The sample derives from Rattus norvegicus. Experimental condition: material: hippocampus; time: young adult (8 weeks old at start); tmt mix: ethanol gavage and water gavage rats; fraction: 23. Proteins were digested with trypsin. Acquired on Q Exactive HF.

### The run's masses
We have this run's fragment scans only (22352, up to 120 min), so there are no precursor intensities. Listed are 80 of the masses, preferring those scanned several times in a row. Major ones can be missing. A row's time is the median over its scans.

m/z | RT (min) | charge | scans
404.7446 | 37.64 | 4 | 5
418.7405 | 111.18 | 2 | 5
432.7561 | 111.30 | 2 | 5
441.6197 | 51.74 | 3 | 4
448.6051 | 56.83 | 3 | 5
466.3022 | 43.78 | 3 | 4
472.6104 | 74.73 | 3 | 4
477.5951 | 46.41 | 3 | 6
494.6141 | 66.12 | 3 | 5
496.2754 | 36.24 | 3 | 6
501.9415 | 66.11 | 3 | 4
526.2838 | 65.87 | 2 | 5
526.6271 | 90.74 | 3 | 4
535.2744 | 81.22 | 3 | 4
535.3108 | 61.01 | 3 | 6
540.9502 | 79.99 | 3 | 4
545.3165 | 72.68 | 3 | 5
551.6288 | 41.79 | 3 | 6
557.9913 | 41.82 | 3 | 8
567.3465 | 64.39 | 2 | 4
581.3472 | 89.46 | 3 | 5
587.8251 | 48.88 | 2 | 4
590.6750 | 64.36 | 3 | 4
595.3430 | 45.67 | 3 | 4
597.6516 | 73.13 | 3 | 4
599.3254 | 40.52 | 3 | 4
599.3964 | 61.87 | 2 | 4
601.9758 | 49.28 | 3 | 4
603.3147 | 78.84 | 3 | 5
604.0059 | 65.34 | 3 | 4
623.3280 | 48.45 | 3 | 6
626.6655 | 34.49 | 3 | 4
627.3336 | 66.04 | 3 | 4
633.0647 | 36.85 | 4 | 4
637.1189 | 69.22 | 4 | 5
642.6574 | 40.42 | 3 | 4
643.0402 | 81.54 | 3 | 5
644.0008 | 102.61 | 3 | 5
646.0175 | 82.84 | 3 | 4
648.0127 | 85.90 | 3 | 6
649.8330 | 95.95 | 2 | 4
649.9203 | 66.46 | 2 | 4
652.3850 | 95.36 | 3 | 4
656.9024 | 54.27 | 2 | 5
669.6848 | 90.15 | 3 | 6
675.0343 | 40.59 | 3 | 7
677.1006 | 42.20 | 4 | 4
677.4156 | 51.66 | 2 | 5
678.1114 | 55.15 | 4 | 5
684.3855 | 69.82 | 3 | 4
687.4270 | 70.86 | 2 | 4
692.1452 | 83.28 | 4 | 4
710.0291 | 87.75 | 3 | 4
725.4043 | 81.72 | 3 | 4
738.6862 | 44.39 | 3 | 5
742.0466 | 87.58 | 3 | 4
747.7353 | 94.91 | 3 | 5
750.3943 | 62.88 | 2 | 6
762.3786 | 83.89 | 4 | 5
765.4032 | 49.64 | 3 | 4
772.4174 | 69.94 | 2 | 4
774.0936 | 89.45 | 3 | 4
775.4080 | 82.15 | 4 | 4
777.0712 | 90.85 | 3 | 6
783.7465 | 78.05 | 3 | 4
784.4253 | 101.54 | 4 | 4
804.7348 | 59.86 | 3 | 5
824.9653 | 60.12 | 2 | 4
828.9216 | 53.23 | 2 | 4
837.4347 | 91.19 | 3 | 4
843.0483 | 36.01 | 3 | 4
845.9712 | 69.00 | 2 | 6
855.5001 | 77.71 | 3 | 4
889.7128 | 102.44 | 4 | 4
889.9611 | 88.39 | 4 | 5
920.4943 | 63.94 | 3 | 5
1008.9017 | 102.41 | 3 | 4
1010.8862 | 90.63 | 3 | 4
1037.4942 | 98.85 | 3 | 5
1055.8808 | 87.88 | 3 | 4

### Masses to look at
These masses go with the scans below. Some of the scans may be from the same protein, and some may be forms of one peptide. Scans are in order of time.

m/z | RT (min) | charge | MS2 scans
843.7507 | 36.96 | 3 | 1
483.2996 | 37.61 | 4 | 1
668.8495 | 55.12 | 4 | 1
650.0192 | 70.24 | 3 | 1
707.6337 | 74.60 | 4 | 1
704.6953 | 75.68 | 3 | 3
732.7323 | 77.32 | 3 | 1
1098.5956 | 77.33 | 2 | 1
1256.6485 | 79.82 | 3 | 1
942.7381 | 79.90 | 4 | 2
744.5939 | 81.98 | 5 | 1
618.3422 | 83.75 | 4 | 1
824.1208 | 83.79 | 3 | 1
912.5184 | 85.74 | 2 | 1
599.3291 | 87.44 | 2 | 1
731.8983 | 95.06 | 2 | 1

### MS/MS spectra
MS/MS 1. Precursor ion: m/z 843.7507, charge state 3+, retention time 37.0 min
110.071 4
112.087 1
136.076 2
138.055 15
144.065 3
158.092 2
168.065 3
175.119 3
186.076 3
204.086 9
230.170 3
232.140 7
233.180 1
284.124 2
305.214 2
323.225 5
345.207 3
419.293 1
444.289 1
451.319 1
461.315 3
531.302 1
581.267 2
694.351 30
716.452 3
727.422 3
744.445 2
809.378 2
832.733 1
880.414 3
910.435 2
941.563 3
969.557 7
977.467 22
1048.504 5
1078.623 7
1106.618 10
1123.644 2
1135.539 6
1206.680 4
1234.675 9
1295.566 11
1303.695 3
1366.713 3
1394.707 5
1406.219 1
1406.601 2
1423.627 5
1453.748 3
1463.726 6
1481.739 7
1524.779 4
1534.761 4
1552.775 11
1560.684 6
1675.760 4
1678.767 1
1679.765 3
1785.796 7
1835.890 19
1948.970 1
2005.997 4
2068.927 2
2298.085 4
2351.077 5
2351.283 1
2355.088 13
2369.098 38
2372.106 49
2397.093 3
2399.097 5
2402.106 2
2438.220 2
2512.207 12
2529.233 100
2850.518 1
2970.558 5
Identified fragments: immonium H at 110.071, immonium R-NH3 at 112.087, immonium Y at 136.076, y(1)-NH3+ at 158.092, y(1)+ at 175.119, y(2)+ at 232.140, PAD internal at 284.124, intact tag at 305.214, b(1)+ at 461.315, y(5)+ at 581.267, y(6)+ at 694.351, a(3)+ at 716.452, b(3)-NH3+ at 727.422, b(3)+ at 744.445, y(7)+ at 809.378, y(8)+ at 880.414, a(5)+ at 941.563, b(5)+ at 969.557, y(9)+ at 977.467, y(10)+ at 1048.504, a(6)+ at 1078.623, b(6)+ at 1106.618, y(11)+ at 1135.539, a(7)+ at 1206.680, b(7)+ at 1234.675, y(12)+ at 1295.566, a(8)+ at 1366.713, b(8)+ at 1394.707, y(13)-NH3+ at 1406.601, y(13)+ at 1423.627, a(9)+ at 1453.748, b(9)-H2O+ at 1463.726, b(9)+ at 1481.739, a(10)+ at 1524.779, b(10)-H2O+ at 1534.761, b(10)+ at 1552.775, y(14)+ at 1560.684, y(16)+ at 1785.796, b(13)+ at 1835.890, b(14)+ at 1948.970, b(15)+ at 2005.997, y(18)+ at 2068.927, b(17)+ at 2298.085, parent+ at 2529.233
Rank 1: [+304.2071]-RPWPQHQC[+57.0215]SAPADLGYEGR
Certainty: 0.99
Next best: none

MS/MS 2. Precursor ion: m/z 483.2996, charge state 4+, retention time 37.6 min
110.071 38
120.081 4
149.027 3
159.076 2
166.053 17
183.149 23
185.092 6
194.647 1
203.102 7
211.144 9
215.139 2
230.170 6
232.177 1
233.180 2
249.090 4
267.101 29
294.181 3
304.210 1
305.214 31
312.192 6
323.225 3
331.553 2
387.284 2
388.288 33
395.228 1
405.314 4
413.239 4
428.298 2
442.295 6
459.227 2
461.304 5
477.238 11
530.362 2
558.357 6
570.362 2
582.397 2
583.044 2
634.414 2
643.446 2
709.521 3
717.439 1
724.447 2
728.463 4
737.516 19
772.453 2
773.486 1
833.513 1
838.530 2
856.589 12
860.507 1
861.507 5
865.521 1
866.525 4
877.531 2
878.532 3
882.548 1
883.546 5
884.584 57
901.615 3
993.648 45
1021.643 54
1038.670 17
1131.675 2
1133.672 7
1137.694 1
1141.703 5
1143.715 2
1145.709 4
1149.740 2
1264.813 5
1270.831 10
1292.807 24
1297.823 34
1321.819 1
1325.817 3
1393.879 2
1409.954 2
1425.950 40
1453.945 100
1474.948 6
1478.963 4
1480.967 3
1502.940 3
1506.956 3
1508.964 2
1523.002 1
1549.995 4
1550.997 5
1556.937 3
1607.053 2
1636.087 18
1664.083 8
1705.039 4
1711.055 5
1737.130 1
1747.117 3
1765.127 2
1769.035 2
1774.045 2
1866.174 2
Identified fragments: immonium H at 110.071, immonium F at 120.081, y(1)+ at 166.053, PI-CO internal at 183.149, y(2)-CH4SO+ at 203.102, PI internal at 211.144, IT internal at 215.139, y(2)-H2O+ at 249.090, y(2)+ at 267.101, PIT-H2O internal at 294.181, intact tag at 305.214, PIT internal at 312.192, y(4)-CH4SO+ at 413.239, y(4)-H2O+ at 459.227, y(4)+ at 477.238, K[+304.2071]P internal at 530.362, K[+304.2071]PI internal at 643.446, a(1)+ at 709.521, FHK[+304.2071] internal at 717.439, b(1)+ at 737.516, a(2)+ at 856.589, b(2)+ at 884.584, a(3)+ at 993.648, b(3)+ at 1021.643, a(4)+ at 1425.950, b(4)+ at 1453.945, a(5)+ at 1523.002, b(5)+ at 1550.997, a(6)+ at 1636.087, b(6)+ at 1664.083, a(7)+ at 1737.130, b(7)-H2O+ at 1747.117, b(7)+ at 1765.127
Rank 1: [+304.2071]-K[+304.2071]FHK[+304.2071]PITM[+15.9949]
Certainty: 0.99
Next best: none

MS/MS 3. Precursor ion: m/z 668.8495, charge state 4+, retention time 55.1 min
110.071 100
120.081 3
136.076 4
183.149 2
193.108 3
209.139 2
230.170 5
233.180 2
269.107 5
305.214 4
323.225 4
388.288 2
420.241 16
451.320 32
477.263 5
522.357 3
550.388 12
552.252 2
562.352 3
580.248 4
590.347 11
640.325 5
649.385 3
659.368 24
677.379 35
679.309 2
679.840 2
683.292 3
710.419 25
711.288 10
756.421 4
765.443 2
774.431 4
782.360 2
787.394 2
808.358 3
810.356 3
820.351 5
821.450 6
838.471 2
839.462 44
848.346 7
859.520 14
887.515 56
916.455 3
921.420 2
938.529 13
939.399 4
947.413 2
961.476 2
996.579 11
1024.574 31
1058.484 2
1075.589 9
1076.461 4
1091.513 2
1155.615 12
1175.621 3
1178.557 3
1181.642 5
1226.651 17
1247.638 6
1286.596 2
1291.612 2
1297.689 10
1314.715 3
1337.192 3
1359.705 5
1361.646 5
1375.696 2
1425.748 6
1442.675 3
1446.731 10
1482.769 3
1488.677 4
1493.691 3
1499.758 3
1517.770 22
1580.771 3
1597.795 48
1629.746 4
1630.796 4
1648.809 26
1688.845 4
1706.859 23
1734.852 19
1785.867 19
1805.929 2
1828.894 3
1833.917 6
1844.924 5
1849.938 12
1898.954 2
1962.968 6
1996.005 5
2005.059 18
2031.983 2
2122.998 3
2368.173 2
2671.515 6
Identified fragments: immonium H at 110.071, HM internal at 269.107, intact tag at 305.214, b(1)+ at 420.241, y(1)+ at 451.320, b(2)+ at 477.263, y(2)+ at 550.388, a(3)+ at 562.352, b(3)+ at 590.347, a(4)+ at 649.385, b(4)-H2O+ at 659.368, b(4)+ at 677.379, y(9)-NH3++ at 679.840, y(3)+ at 710.419, b(5)-H2O+ at 756.421, b(5)+ at 774.431, y(4)-H2O+ at 821.450, y(4)+ at 839.462, a(6)+ at 859.520, b(6)+ at 887.515, y(5)+ at 938.529, a(7)+ at 996.579, b(7)+ at 1024.574, y(6)+ at 1075.589, b(8)+ at 1155.615, b(9)+ at 1226.651, y(8)+ at 1247.638, b(10)+ at 1297.689, y(9)+ at 1375.696, b(11)+ at 1425.748, y(10)+ at 1446.731, b(12)+ at 1482.769, y(11)-H2O+ at 1499.758, y(11)+ at 1517.770, b(13)-NH3+ at 1580.771, b(13)+ at 1597.795, y(12)-H2O+ at 1630.796, y(12)+ at 1648.809, a(14)+ at 1706.859, b(14)+ at 1734.852, y(13)+ at 1785.867, a(15)+ at 1805.929, b(15)+ at 1833.917, y(14)+ at 1898.954, b(16)+ at 1962.968, y(15)+ at 1996.005, b(17)+ at 2122.998
Rank 1: [+304.2071]-N[+0.9840]GLSPLHMAAQGDHVEC[+57.0215]VK[+304.2071]
Certainty: 0.99
Next best: none

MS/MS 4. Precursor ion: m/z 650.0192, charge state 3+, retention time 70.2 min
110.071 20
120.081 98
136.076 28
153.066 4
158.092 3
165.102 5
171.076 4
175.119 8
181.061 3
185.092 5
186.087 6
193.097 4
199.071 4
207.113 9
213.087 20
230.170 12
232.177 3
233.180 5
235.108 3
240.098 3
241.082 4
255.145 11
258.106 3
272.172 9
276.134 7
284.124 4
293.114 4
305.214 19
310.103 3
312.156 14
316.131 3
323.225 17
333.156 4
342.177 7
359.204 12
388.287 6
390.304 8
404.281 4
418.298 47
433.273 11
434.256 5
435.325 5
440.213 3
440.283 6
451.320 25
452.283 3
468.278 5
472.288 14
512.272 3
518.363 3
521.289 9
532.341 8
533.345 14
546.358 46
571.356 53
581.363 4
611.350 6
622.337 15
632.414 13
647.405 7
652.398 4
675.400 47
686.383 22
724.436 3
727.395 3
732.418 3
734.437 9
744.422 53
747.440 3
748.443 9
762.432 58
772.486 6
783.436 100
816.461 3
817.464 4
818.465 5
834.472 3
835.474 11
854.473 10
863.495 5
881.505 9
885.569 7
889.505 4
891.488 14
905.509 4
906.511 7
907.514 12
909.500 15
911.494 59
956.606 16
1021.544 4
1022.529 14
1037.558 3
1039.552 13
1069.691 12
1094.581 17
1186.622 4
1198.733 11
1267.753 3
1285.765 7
Identified fragments: immonium F at 120.081, y(1)-NH3+ at 158.092, y(1)+ at 175.119, SP internal at 185.092, QG internal at 186.087, SF-CO internal at 207.113, PD internal at 213.087, SF internal at 235.108, QE-H2O internal at 240.098, y(2)-NH3+ at 255.145, QE internal at 258.106, y(2)+ at 272.172, FQ internal at 276.134, APD internal at 284.124, intact tag at 305.214, PDV internal at 312.156, FQG internal at 333.156, y(3)-NH3+ at 342.177, y(3)+ at 359.204, a(1)+ at 390.304, b(1)+ at 418.298, y(4)+ at 472.288, PDVIS internal at 512.272, a(2)+ at 518.363, b(2)+ at 546.358, y(5)+ at 571.356, a(3)+ at 647.405, b(3)+ at 675.400, y(6)+ at 686.383, a(4)+ at 734.437, b(4)-H2O+ at 744.422, b(4)+ at 762.432, y(7)+ at 783.436, y(8)+ at 854.473, a(5)+ at 881.505, b(5)-H2O+ at 891.488, b(5)+ at 909.500, y(9)+ at 911.494, y(10)-H2O+ at 1021.544, y(10)-NH3+ at 1022.529, b(6)+ at 1037.558, y(10)+ at 1039.552, b(7)+ at 1094.581, y(11)+ at 1186.622
Rank 1: [+304.2071]-LQESFQGAPDVISPR
Certainty: 0.99
Next best: none

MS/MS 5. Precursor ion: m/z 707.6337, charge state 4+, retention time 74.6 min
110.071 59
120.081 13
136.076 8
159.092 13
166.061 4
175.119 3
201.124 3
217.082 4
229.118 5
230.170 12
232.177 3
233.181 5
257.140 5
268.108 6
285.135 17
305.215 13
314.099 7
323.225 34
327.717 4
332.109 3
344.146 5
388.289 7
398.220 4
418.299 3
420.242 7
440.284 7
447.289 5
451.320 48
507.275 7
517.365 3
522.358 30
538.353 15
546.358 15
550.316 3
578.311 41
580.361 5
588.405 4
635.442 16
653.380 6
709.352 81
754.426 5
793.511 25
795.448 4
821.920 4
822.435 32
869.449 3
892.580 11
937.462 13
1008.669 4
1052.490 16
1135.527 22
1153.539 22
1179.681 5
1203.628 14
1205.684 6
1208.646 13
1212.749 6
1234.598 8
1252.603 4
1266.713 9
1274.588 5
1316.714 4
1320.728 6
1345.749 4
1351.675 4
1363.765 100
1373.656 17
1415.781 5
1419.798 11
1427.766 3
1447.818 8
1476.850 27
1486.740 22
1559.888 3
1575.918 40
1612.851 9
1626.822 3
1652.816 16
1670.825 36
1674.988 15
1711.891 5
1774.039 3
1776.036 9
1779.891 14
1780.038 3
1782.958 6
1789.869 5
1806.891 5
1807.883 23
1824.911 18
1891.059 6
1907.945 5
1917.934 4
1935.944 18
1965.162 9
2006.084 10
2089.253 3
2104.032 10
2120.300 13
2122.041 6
Identified fragments: -
Rank 1: no confident match

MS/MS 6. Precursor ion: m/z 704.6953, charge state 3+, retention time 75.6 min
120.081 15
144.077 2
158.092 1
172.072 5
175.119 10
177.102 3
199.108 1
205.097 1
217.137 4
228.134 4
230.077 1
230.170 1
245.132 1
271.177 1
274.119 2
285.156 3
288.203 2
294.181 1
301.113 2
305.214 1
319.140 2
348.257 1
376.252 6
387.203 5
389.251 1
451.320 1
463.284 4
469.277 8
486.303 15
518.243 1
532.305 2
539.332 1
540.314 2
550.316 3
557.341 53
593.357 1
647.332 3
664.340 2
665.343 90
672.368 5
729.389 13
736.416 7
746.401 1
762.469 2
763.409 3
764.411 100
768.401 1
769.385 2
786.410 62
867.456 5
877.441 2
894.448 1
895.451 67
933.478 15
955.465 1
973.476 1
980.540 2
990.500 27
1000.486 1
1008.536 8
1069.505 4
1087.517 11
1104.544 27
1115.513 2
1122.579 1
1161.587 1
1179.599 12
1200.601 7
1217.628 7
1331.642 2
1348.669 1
Identified fragments: immonium F at 120.081, NG-CO internal at 144.077, y(1)-NH3+ at 158.092, NG internal at 172.072, y(1)+ at 175.119, GF-CO internal at 177.102, PT internal at 199.108, GF internal at 205.097, ML-CO internal at 217.137, LN internal at 228.134, GGD internal at 230.077, ML internal at 245.132, y(2)-NH3+ at 271.177, LNG internal at 285.156, y(2)+ at 288.203, GGDA internal at 301.113, intact tag at 305.214, NGF internal at 319.140, a(1)+ at 348.257, b(1)+ at 376.252, y(3)+ at 389.251, b(2)+ at 463.284, y(4)-NH3+ at 469.277, y(4)+ at 486.303, b(3)-H2O+ at 532.305, y(5)-H2O+ at 539.332, y(5)-NH3+ at 540.314, b(3)+ at 550.316, y(5)+ at 557.341, b(4)-H2O+ at 647.332, b(4)+ at 665.343, y(6)+ at 672.368, y(7)+ at 729.389, a(5)+ at 736.416, b(5)-H2O+ at 746.401, b(5)+ at 764.411, y(8)-H2O+ at 768.401, y(8)-NH3+ at 769.385, y(8)+ at 786.410, a(6)+ at 867.456, b(6)-H2O+ at 877.441, b(6)+ at 895.451, y(9)+ at 933.478, y(10)-NH3+ at 973.476, a(7)+ at 980.540, y(10)+ at 990.500, b(7)+ at 1008.536, y(11)-NH3+ at 1087.517, y(11)+ at 1104.544, b(8)+ at 1122.579, b(9)-H2O+ at 1161.587, b(9)+ at 1179.599, y(12)-NH3+ at 1200.601, y(12)+ at 1217.628, y(13)-NH3+ at 1331.642, y(13)+ at 1348.669
Rank 1: [+304.2071]-ASSDVMLNGFGGDAPTLR
Certainty: 0.99
Next best: none

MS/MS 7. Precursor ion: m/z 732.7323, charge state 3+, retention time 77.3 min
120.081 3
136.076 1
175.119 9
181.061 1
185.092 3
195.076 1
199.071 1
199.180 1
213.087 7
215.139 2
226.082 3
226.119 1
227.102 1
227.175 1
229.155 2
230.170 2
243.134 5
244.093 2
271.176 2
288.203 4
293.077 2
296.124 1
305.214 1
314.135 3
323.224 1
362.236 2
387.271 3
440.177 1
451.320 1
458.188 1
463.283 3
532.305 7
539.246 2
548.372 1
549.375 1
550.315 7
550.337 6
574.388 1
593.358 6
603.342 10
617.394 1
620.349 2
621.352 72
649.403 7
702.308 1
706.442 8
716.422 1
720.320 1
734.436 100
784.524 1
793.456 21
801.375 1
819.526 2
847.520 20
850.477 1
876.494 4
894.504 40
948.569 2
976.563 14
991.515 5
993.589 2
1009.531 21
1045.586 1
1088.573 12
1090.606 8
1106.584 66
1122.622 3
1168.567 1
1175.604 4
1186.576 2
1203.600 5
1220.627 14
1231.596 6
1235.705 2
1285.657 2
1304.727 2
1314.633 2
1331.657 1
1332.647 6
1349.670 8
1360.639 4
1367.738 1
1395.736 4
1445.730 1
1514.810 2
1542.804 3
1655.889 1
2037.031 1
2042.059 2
Identified fragments: immonium Y at 136.076, y(1)+ at 175.119, PD-CO internal at 185.092, LL-CO internal at 199.180, PD internal at 213.087, LE-CO internal at 215.139, EN-H2O internal at 226.082, LL internal at 227.175, LE internal at 243.134, EN internal at 244.093, y(2)-NH3+ at 271.176, y(2)+ at 288.203, PDT-H2O internal at 296.124, intact tag at 305.214, PDT internal at 314.135, b(1)+ at 362.236, y(3)+ at 387.271, PDTGS internal at 458.188, b(2)+ at 463.283, b(3)-H2O+ at 532.305, b(3)+ at 550.315, y(4)+ at 550.337, a(4)+ at 593.358, b(4)-H2O+ at 603.342, b(4)+ at 621.352, y(5)+ at 649.403, a(5)+ at 706.442, b(5)-H2O+ at 716.422, b(5)+ at 734.436, y(7)+ at 793.456, a(6)+ at 819.526, b(6)+ at 847.520, y(8)-H2O+ at 876.494, y(8)+ at 894.504, a(7)+ at 948.569, b(7)+ at 976.563, y(9)-H2O+ at 991.515, y(9)+ at 1009.531, y(10)-H2O+ at 1088.573, b(8)+ at 1090.606, y(10)+ at 1106.584, y(11)-NH3+ at 1203.600, y(11)+ at 1220.627, b(10)-NH3+ at 1285.657, y(12)-H2O+ at 1331.657, y(12)-NH3+ at 1332.647, y(12)+ at 1349.670, y(13)-NH3+ at 1445.730
Rank 1: [+304.2071]-GTSALLENPDTGSVYVLR
Certainty: 0.99
Next best: none

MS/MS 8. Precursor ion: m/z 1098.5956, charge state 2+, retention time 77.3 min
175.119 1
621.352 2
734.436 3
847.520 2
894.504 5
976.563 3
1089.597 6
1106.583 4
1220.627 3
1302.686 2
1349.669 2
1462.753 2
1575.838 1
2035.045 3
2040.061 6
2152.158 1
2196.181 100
Same neutral mass as scan 7, in a different charge state and at about the same time. Shared peaks include scan 7's b(5)+, b(6)+, b(7)+, y(1)+, y(8)+, y(10)+, y(11)+ and y(12)+.
Identified fragments: y(1)+ at 175.119, b(4)+ at 621.352, b(5)+ at 734.436, b(6)+ at 847.520, y(8)+ at 894.504, b(7)+ at 976.563, parent-H2O++ at 1089.597, y(10)+ at 1106.583, y(11)+ at 1220.627, b(10)+ at 1302.686, y(12)+ at 1349.669, y(13)+ at 1462.753, y(14)+ at 1575.838, parent+ at 2196.181
Rank 1: [+304.2071]-GTSALLENPDTGSVYVLR
Certainty: 0.90
Next best: none

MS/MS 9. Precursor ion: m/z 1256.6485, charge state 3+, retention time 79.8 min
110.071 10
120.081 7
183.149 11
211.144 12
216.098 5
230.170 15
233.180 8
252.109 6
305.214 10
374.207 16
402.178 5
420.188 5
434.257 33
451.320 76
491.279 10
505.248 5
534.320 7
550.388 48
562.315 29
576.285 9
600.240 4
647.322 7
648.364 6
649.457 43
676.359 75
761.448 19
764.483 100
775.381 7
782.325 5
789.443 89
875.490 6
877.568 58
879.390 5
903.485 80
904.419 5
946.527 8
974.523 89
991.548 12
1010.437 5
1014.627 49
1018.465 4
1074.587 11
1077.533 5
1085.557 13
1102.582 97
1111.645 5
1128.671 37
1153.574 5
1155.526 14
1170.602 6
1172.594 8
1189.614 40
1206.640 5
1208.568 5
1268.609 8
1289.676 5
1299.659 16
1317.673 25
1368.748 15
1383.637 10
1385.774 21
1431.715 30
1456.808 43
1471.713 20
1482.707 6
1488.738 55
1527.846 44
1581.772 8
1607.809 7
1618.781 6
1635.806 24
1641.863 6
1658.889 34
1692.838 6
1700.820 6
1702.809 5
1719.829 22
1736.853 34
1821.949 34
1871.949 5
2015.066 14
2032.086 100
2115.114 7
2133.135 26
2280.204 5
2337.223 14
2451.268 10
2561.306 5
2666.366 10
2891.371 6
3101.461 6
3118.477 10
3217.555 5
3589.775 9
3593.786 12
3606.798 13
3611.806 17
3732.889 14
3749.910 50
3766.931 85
Identified fragments: immonium H at 110.071, immonium F at 120.081, PL-CO internal at 183.149, PL internal at 211.144, QS internal at 216.098, NH internal at 252.109, intact tag at 305.214, PLY internal at 374.207, MAAQ internal at 402.178, NGFT internal at 420.188, b(1)+ at 434.257, y(1)+ at 451.320, b(2)+ at 491.279, PLYM internal at 505.248, a(3)+ at 534.320, y(2)+ at 550.388, b(3)+ at 562.315, PLYMA internal at 576.285, PLYMAA internal at 647.322, a(4)+ at 648.364, y(3)+ at 649.457, b(4)+ at 676.359, a(5)+ at 761.448, y(4)+ at 764.483, b(5)+ at 789.443, a(6)+ at 875.490, y(5)+ at 877.568, b(6)+ at 903.485, a(7)+ at 946.527, b(7)+ at 974.523, y(6)+ at 1014.627, a(8)+ at 1074.587, b(8)-NH3+ at 1085.557, b(8)+ at 1102.582, y(7)-NH3+ at 1111.645, y(7)+ at 1128.671, b(9)-NH3+ at 1172.594, b(9)+ at 1189.614, a(10)+ at 1289.676, b(10)-H2O+ at 1299.659, b(10)+ at 1317.673, y(9)-NH3+ at 1368.748, y(9)+ at 1385.774, b(11)+ at 1431.715, y(10)+ at 1456.808, b(12)-NH3+ at 1471.713, b(12)+ at 1488.738, y(11)+ at 1527.846, a(13)+ at 1607.809, b(13)-NH3+ at 1618.781, b(13)+ at 1635.806, y(12)-NH3+ at 1641.863, y(12)+ at 1658.889, b(14)-NH3+ at 1719.829, b(14)+ at 1736.853, y(13)+ at 1821.949, y(15)-NH3+ at 2015.066, y(15)+ at 2032.086, y(16)-H2O+ at 2115.114, y(16)+ at 2133.135, y(17)+ at 2280.204, y(18)+ at 2337.223, y(19)+ at 2451.268, y(20)-H2O+ at 2561.306, y(21)+ at 2666.366, b(24)+ at 2891.371, b(26)-H2O+ at 3101.461
Rank 1: [+304.2071]-EGANINAQSQNGFTPLYMAAQENHIDVVK[+304.2071]
Certainty: 0.99
Next best: none

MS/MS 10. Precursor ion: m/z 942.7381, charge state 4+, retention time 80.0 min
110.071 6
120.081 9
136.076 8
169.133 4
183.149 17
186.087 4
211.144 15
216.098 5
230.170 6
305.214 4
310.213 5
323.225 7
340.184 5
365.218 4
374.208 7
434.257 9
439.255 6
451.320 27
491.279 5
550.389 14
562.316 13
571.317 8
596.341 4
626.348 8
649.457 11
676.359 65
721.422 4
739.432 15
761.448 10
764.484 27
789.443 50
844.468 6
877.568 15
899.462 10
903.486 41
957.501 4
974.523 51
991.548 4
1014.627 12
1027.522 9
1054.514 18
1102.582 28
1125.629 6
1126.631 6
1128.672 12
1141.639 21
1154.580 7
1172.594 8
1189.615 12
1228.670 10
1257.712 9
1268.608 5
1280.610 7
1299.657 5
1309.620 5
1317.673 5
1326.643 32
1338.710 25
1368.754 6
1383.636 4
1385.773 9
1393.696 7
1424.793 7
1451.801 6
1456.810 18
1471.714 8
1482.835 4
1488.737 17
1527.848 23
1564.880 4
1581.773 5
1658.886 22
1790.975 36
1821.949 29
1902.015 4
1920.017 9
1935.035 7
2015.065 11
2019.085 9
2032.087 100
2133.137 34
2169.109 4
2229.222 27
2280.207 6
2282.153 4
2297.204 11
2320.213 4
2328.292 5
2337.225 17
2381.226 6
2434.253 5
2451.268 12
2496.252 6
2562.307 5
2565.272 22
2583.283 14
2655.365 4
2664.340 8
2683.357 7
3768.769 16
The same neutral mass as scan 9, at another charge and at about the same time. The peaks in common include scan 9's y(11)+, y(12)+, y(13)+, y(15)+, y(16)+, y(17)+, y(18)+ and y(19)+.
Identified fragments: immonium H at 110.071, immonium F at 120.081, immonium Y at 136.076, PL-CO internal at 183.149, AN internal at 186.087, PL internal at 211.144, QS internal at 216.098, intact tag at 305.214, PLY internal at 374.208, b(1)+ at 434.257, y(1)+ at 451.320, b(2)+ at 491.279, y(2)+ at 550.389, b(3)+ at 562.316, y(3)+ at 649.457, b(4)+ at 676.359, a(5)+ at 761.448, y(4)+ at 764.484, b(5)+ at 789.443, y(5)+ at 877.568, b(6)+ at 903.486, b(7)-NH3+ at 957.501, b(7)+ at 974.523, y(6)+ at 1014.627, b(8)+ at 1102.582, y(7)+ at 1128.672, b(9)-NH3+ at 1172.594, b(9)+ at 1189.615, y(8)+ at 1257.712, b(10)-H2O+ at 1299.657, b(10)+ at 1317.673, y(9)-NH3+ at 1368.754, y(9)+ at 1385.773, y(10)+ at 1456.810, b(12)-NH3+ at 1471.714, b(12)+ at 1488.737, y(11)+ at 1527.848, y(12)+ at 1658.886, y(13)+ at 1821.949, y(14)+ at 1935.035, y(15)-NH3+ at 2015.065, y(15)+ at 2032.087, y(16)+ at 2133.137, y(17)+ at 2280.207, y(18)-NH3+ at 2320.213, y(18)+ at 2337.225, y(19)-NH3+ at 2434.253, y(19)+ at 2451.268, y(20)-NH3+ at 2562.307
Rank 1: [+304.2071]-EGANINAQSQNGFTPLYMAAQENHIDVVK[+304.2071]
Certainty: 0.99
Next best: none

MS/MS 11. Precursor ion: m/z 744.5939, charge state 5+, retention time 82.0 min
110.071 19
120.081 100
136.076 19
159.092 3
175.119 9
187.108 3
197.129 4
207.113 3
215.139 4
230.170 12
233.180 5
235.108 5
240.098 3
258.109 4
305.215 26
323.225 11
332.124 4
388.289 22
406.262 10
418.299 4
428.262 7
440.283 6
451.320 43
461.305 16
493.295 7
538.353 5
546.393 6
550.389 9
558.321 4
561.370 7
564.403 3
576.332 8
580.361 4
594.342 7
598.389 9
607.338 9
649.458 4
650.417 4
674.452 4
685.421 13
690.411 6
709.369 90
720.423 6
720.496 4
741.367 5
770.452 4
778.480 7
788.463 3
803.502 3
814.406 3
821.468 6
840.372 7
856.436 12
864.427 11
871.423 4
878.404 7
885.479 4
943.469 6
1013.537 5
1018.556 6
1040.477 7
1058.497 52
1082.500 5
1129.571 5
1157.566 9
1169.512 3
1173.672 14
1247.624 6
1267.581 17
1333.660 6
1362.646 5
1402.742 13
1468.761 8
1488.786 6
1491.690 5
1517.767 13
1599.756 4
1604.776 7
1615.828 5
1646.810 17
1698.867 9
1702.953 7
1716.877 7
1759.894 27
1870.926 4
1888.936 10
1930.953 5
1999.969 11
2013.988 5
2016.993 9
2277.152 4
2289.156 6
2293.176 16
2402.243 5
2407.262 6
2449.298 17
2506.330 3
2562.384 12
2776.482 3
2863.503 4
Identified fragments: immonium F at 120.081, immonium Y at 136.076, y(1)+ at 175.119, FS-CO internal at 207.113, FS internal at 235.108, QE-H2O internal at 240.098, QE internal at 258.109, intact tag at 305.215, b(1)+ at 406.262, b(2)+ at 493.295, IK[+304.2071] internal at 546.393, K[+304.2071]Q internal at 561.370, b(3)-H2O+ at 576.332, b(3)+ at 594.342, IK[+304.2071]Q internal at 674.452, K[+304.2071]QE internal at 690.411, b(4)+ at 709.369, y(5)+ at 741.367, b(5)+ at 856.436, b(6)+ at 943.469, b(7)-H2O+ at 1040.477, b(7)+ at 1058.497, a(8)+ at 1129.571, b(8)+ at 1157.566, y(6)+ at 1173.672, y(8)+ at 1402.742, y(9)+ at 1517.767, y(10)+ at 1646.810, b(10)+ at 1702.953, y(11)+ at 1759.894, y(12)-H2O+ at 1870.926, y(12)+ at 1888.936, y(13)-NH3+ at 1999.969, y(13)+ at 2016.993, y(14)+ at 2449.298, y(15)+ at 2562.384, y(17)+ at 2776.482, y(18)+ at 2863.503
Rank 1: [+304.2071]-TSTDFSDVIK[+304.2071]QELEDNDK[+304.2071]YQQFR
Certainty: 0.99
Next best: none

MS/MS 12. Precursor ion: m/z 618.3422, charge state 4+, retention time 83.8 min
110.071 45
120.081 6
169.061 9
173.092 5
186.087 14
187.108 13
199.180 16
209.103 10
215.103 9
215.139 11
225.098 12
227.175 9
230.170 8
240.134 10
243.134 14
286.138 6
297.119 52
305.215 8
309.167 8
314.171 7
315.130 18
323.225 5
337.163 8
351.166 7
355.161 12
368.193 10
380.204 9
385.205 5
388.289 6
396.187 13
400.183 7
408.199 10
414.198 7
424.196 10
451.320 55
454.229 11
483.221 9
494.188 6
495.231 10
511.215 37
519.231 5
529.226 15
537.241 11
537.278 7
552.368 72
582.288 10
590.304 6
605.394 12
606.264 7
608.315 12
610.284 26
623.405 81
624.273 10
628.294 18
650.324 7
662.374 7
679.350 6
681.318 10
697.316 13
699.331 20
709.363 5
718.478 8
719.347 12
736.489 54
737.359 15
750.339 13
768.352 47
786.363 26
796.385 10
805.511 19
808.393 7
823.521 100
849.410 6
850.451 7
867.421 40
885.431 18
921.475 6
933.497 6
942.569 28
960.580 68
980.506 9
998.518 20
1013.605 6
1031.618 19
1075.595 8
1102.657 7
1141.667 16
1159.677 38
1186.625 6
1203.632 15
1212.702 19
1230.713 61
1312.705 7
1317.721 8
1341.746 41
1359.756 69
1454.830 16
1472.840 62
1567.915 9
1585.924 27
Identified fragments: immonium H at 110.071, b(2)-H2O+ at 169.061, AT internal at 173.092, GQ internal at 186.087, SV internal at 187.108, LL-CO internal at 199.180, AH internal at 209.103, VD internal at 215.103, LE-CO internal at 215.139, HS internal at 225.098, LL internal at 227.175, LE internal at 243.134, DVA internal at 286.138, b(3)-H2O+ at 297.119, intact tag at 305.215, VDV internal at 314.171, b(3)+ at 315.130, GAAH internal at 337.163, b(4)-H2O+ at 396.187, GQVD internal at 400.183, b(4)+ at 414.198, y(1)+ at 451.320, b(5)-H2O+ at 511.215, b(5)+ at 529.226, y(2)+ at 552.368, y(3)-H2O+ at 605.394, b(6)-H2O+ at 610.284, y(3)+ at 623.405, b(6)+ at 628.294, b(7)-H2O+ at 681.318, b(7)+ at 699.331, y(4)-H2O+ at 718.478, y(4)+ at 736.489, b(8)-H2O+ at 768.352, b(8)+ at 786.363, y(5)-H2O+ at 805.511, y(5)+ at 823.521, b(9)-H2O+ at 867.421, b(9)+ at 885.431, y(6)-H2O+ at 942.569, y(6)+ at 960.580, b(10)-H2O+ at 980.506, b(10)+ at 998.518, y(7)-H2O+ at 1013.605, y(7)+ at 1031.618, y(8)+ at 1102.657, y(9)-H2O+ at 1141.667, y(9)+ at 1159.677, y(10)-H2O+ at 1212.702, y(10)+ at 1230.713, y(11)-H2O+ at 1341.746, y(11)+ at 1359.756, y(12)-H2O+ at 1454.830, y(12)+ at 1472.840, y(13)-H2O+ at 1567.915, y(13)+ at 1585.924
Rank 1: EGQVDVASVLLEAGAAHSLATK[+304.2071]
Certainty: 0.99
Next best: none

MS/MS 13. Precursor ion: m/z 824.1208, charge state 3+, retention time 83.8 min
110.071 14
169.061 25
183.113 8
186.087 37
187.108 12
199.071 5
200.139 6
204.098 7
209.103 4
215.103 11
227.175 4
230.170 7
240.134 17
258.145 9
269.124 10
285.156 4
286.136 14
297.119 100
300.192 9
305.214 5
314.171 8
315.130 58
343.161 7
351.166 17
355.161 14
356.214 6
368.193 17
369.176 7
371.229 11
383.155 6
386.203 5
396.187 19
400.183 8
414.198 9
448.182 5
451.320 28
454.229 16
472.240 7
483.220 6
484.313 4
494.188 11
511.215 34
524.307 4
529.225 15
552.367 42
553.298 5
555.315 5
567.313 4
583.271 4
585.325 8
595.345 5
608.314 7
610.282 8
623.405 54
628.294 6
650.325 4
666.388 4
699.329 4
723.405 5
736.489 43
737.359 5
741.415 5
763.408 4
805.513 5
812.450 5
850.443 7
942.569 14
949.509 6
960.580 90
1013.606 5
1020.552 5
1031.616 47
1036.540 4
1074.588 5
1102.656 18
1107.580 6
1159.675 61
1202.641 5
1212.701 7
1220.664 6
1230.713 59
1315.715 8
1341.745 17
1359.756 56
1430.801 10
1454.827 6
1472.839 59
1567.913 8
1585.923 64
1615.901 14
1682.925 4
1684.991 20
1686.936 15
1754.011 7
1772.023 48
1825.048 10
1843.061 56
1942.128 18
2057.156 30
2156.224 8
The same neutral mass as scan 12, in a different charge state and at about the same time. The peaks in common include that scan's y(6)+, y(7)+, y(8)+, y(9)+, y(10)+, y(11)+, y(12)+ and y(13)+.
Identified fragments: immonium H at 110.071, b(2)-H2O+ at 169.061, GQ internal at 186.087, SV internal at 187.108, AH internal at 209.103, VD internal at 215.103, LL internal at 227.175, VAS-H2O internal at 240.134, VAS internal at 258.145, GQV internal at 285.156, b(3)-H2O+ at 297.119, SVL internal at 300.192, intact tag at 305.214, VDV internal at 314.171, b(3)+ at 315.130, QVD internal at 343.161, ASVL internal at 371.229, a(4)+ at 386.203, b(4)-H2O+ at 396.187, GQVD internal at 400.183, b(4)+ at 414.198, y(1)+ at 451.320, b(5)-H2O+ at 511.215, b(5)+ at 529.225, y(2)+ at 552.367, b(6)-H2O+ at 610.282, y(3)+ at 623.405, b(6)+ at 628.294, b(7)+ at 699.329, y(4)+ at 736.489, y(5)-H2O+ at 805.513, y(6)-H2O+ at 942.569, y(6)+ at 960.580, y(7)-H2O+ at 1013.606, y(7)+ at 1031.616, y(8)+ at 1102.656, y(9)+ at 1159.675, y(10)-H2O+ at 1212.701, y(10)+ at 1230.713, y(11)-H2O+ at 1341.745, y(11)+ at 1359.756, y(12)-H2O+ at 1454.827, y(12)+ at 1472.839, y(13)-H2O+ at 1567.913, y(13)+ at 1585.923, y(14)+ at 1684.991, y(15)-H2O+ at 1754.011, y(15)+ at 1772.023, y(16)-H2O+ at 1825.048, y(16)+ at 1843.061, y(17)+ at 1942.128, y(18)+ at 2057.156, y(19)+ at 2156.224
Rank 1: EGQVDVASVLLEAGAAHSLATK[+304.2071]
Certainty: 0.99
Next best: none

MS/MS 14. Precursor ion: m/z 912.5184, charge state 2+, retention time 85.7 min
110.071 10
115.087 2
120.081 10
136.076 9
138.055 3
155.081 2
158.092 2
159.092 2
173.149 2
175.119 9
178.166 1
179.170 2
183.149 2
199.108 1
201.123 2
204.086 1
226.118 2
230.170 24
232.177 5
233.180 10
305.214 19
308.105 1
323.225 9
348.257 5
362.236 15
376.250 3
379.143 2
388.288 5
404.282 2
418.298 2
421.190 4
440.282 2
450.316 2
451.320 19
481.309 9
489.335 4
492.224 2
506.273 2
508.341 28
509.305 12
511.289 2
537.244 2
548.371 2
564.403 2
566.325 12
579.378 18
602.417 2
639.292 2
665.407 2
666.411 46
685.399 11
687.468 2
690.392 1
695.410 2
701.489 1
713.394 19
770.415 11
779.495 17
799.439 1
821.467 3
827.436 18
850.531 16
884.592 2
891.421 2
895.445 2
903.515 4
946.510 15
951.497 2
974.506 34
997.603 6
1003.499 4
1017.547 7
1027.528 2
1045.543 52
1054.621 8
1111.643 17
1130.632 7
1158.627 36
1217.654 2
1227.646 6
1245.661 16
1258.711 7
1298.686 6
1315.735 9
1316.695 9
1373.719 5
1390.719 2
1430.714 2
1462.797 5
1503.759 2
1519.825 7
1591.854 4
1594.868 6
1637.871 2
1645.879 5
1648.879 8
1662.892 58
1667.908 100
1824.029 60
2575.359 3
Identified fragments: immonium F at 120.081, IS internal at 201.123, intact tag at 305.214, b(1)+ at 362.236, y(1)+ at 451.320, a(2)+ at 481.309, y(2)+ at 508.341, b(2)+ at 509.305, b(3)+ at 566.325, y(3)+ at 579.378, y(4)+ at 666.411, a(4)+ at 685.399, b(4)+ at 713.394, b(5)+ at 770.415, y(5)+ at 779.495, a(6)+ at 799.439, b(6)+ at 827.436, y(6)+ at 850.531, parent-H2O++ at 903.515, a(7)+ at 946.510, b(7)+ at 974.506, y(7)+ at 997.603, a(8)+ at 1017.547, b(8)-H2O+ at 1027.528, b(8)+ at 1045.543, y(8)+ at 1054.621, y(9)+ at 1111.643, a(9)+ at 1130.632, b(9)+ at 1158.627, b(10)-H2O+ at 1227.646, b(10)+ at 1245.661, y(10)+ at 1258.711, b(11)-H2O+ at 1298.686, y(11)+ at 1315.735, b(11)+ at 1316.695, b(12)+ at 1373.719, y(12)+ at 1462.797, parent+ at 1824.029
Rank 1: [+304.2071]-GFGFGGFAISAGK[+304.2071]
Certainty: 0.99
Next best: none

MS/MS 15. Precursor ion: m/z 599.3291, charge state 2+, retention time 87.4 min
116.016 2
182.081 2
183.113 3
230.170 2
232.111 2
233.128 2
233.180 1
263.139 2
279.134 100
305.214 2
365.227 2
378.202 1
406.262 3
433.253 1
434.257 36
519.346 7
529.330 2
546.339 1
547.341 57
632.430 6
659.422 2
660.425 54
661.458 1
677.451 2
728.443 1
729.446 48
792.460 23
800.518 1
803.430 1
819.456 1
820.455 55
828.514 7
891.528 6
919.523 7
Identified fragments: y(1)+ at 182.081, y(2)+ at 279.134, intact tag at 305.214, y(3)+ at 378.202, a(1)+ at 406.262, b(1)+ at 434.257, a(2)+ at 519.346, b(2)-H2O+ at 529.330, b(2)+ at 547.341, a(3)+ at 632.430, b(3)+ at 660.425, a(4)+ at 792.460, b(4)+ at 820.455, a(5)+ at 891.528, b(5)+ at 919.523
Rank 1: [+304.2071]-ELIC[+57.0215]VPY
Certainty: 0.50
Next best: [+304.2071]-EIIC[+57.0215]VPY, 0.50
I/L variants: identical fragment masses.

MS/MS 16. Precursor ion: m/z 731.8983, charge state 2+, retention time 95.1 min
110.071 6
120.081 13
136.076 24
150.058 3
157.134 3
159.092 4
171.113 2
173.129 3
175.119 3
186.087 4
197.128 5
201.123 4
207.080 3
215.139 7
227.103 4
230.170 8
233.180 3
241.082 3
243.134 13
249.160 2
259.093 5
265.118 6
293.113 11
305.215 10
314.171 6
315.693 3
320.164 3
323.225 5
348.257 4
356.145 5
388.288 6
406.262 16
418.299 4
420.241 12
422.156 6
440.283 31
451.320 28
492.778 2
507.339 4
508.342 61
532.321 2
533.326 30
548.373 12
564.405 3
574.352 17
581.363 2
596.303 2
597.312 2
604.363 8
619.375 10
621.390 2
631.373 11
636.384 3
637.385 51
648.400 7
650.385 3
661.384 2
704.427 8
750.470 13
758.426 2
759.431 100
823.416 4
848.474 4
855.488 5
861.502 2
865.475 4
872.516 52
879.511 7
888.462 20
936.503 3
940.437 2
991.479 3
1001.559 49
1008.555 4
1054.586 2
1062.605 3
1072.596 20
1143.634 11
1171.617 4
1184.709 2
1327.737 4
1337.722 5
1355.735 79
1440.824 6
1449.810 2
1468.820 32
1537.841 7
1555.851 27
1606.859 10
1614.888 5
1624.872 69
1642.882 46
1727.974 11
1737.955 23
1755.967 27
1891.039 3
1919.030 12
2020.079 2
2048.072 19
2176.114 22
Identified fragments: y(1)+ at 150.058, y(2)+ at 207.080, intact tag at 305.215, LEA internal at 314.171, y(3)+ at 320.164, b(1)+ at 406.262, b(3)+ at 574.352, PAGQLE internal at 596.303, b(4)+ at 631.373, b(5)+ at 759.431, b(6)-NH3+ at 855.488, b(6)+ at 872.516, b(7)+ at 1001.559, b(8)-H2O+ at 1054.586, b(8)+ at 1072.596, b(9)+ at 1143.634
Rank 1: [+304.2071]-TPAGQLEAALGM
Certainty: 0.99
Next best: none

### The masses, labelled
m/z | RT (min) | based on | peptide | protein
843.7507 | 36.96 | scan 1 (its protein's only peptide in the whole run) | [+304.2071]-RPWPQHQC[+57.0215]SAPADLGYEGR | Ppm1e (rests on one peptide)
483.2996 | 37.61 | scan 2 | [+304.2071]-K[+304.2071]FHK[+304.2071]PITM[+15.9949] | Ank2
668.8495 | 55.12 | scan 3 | [+304.2071]-N[+0.9840]GLSPLHMAAQGDHVEC[+57.0215]VK[+304.2071] | Ank2
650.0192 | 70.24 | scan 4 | [+304.2071]-LQESFQGAPDVISPR | Trim46
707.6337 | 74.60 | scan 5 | not assigned | -
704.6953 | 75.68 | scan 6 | [+304.2071]-ASSDVMLNGFGGDAPTLR | Ank2
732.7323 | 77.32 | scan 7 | [+304.2071]-GTSALLENPDTGSVYVLR | Trim46
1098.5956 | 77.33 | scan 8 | [+304.2071]-GTSALLENPDTGSVYVLR | Trim46
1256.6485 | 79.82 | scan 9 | [+304.2071]-EGANINAQSQNGFTPLYMAAQENHIDVVK[+304.2071] | Ank2
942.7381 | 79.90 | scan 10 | [+304.2071]-EGANINAQSQNGFTPLYMAAQENHIDVVK[+304.2071] | Ank2
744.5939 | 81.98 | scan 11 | [+304.2071]-TSTDFSDVIK[+304.2071]QELEDNDK[+304.2071]YQQFR | Ank2
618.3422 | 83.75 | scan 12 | EGQVDVASVLLEAGAAHSLATK[+304.2071] | Ank2
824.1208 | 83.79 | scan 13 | EGQVDVASVLLEAGAAHSLATK[+304.2071] | Ank2
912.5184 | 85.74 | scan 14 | [+304.2071]-GFGFGGFAISAGK[+304.2071] | Ddx42
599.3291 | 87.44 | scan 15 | [+304.2071]-ELIC[+57.0215]VPY (I or L uncertain) | Ank2
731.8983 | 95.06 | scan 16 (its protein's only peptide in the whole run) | [+304.2071]-TPAGQLEAALGM | Prune1 (rests on one peptide)

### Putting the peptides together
- Scans 2, 3, 6, 9, 10, 11, 12, 13 and 15: 7 peptides of Ankyrin 2 (Ank2, A0A0G2KAS9). These scans cover residues 134-162, 346-364, 555-576, 1243-1250, 1257-1274, 1335-1341 and 2149-2171 of its 4013 residues.
- Scans 4, 7 and 8: 2 peptides of Tripartite motif-containing protein 46 (Trim46, A0A0G2JXN2). These scans cover residues 488-505 and 615-629 of its 759 residues.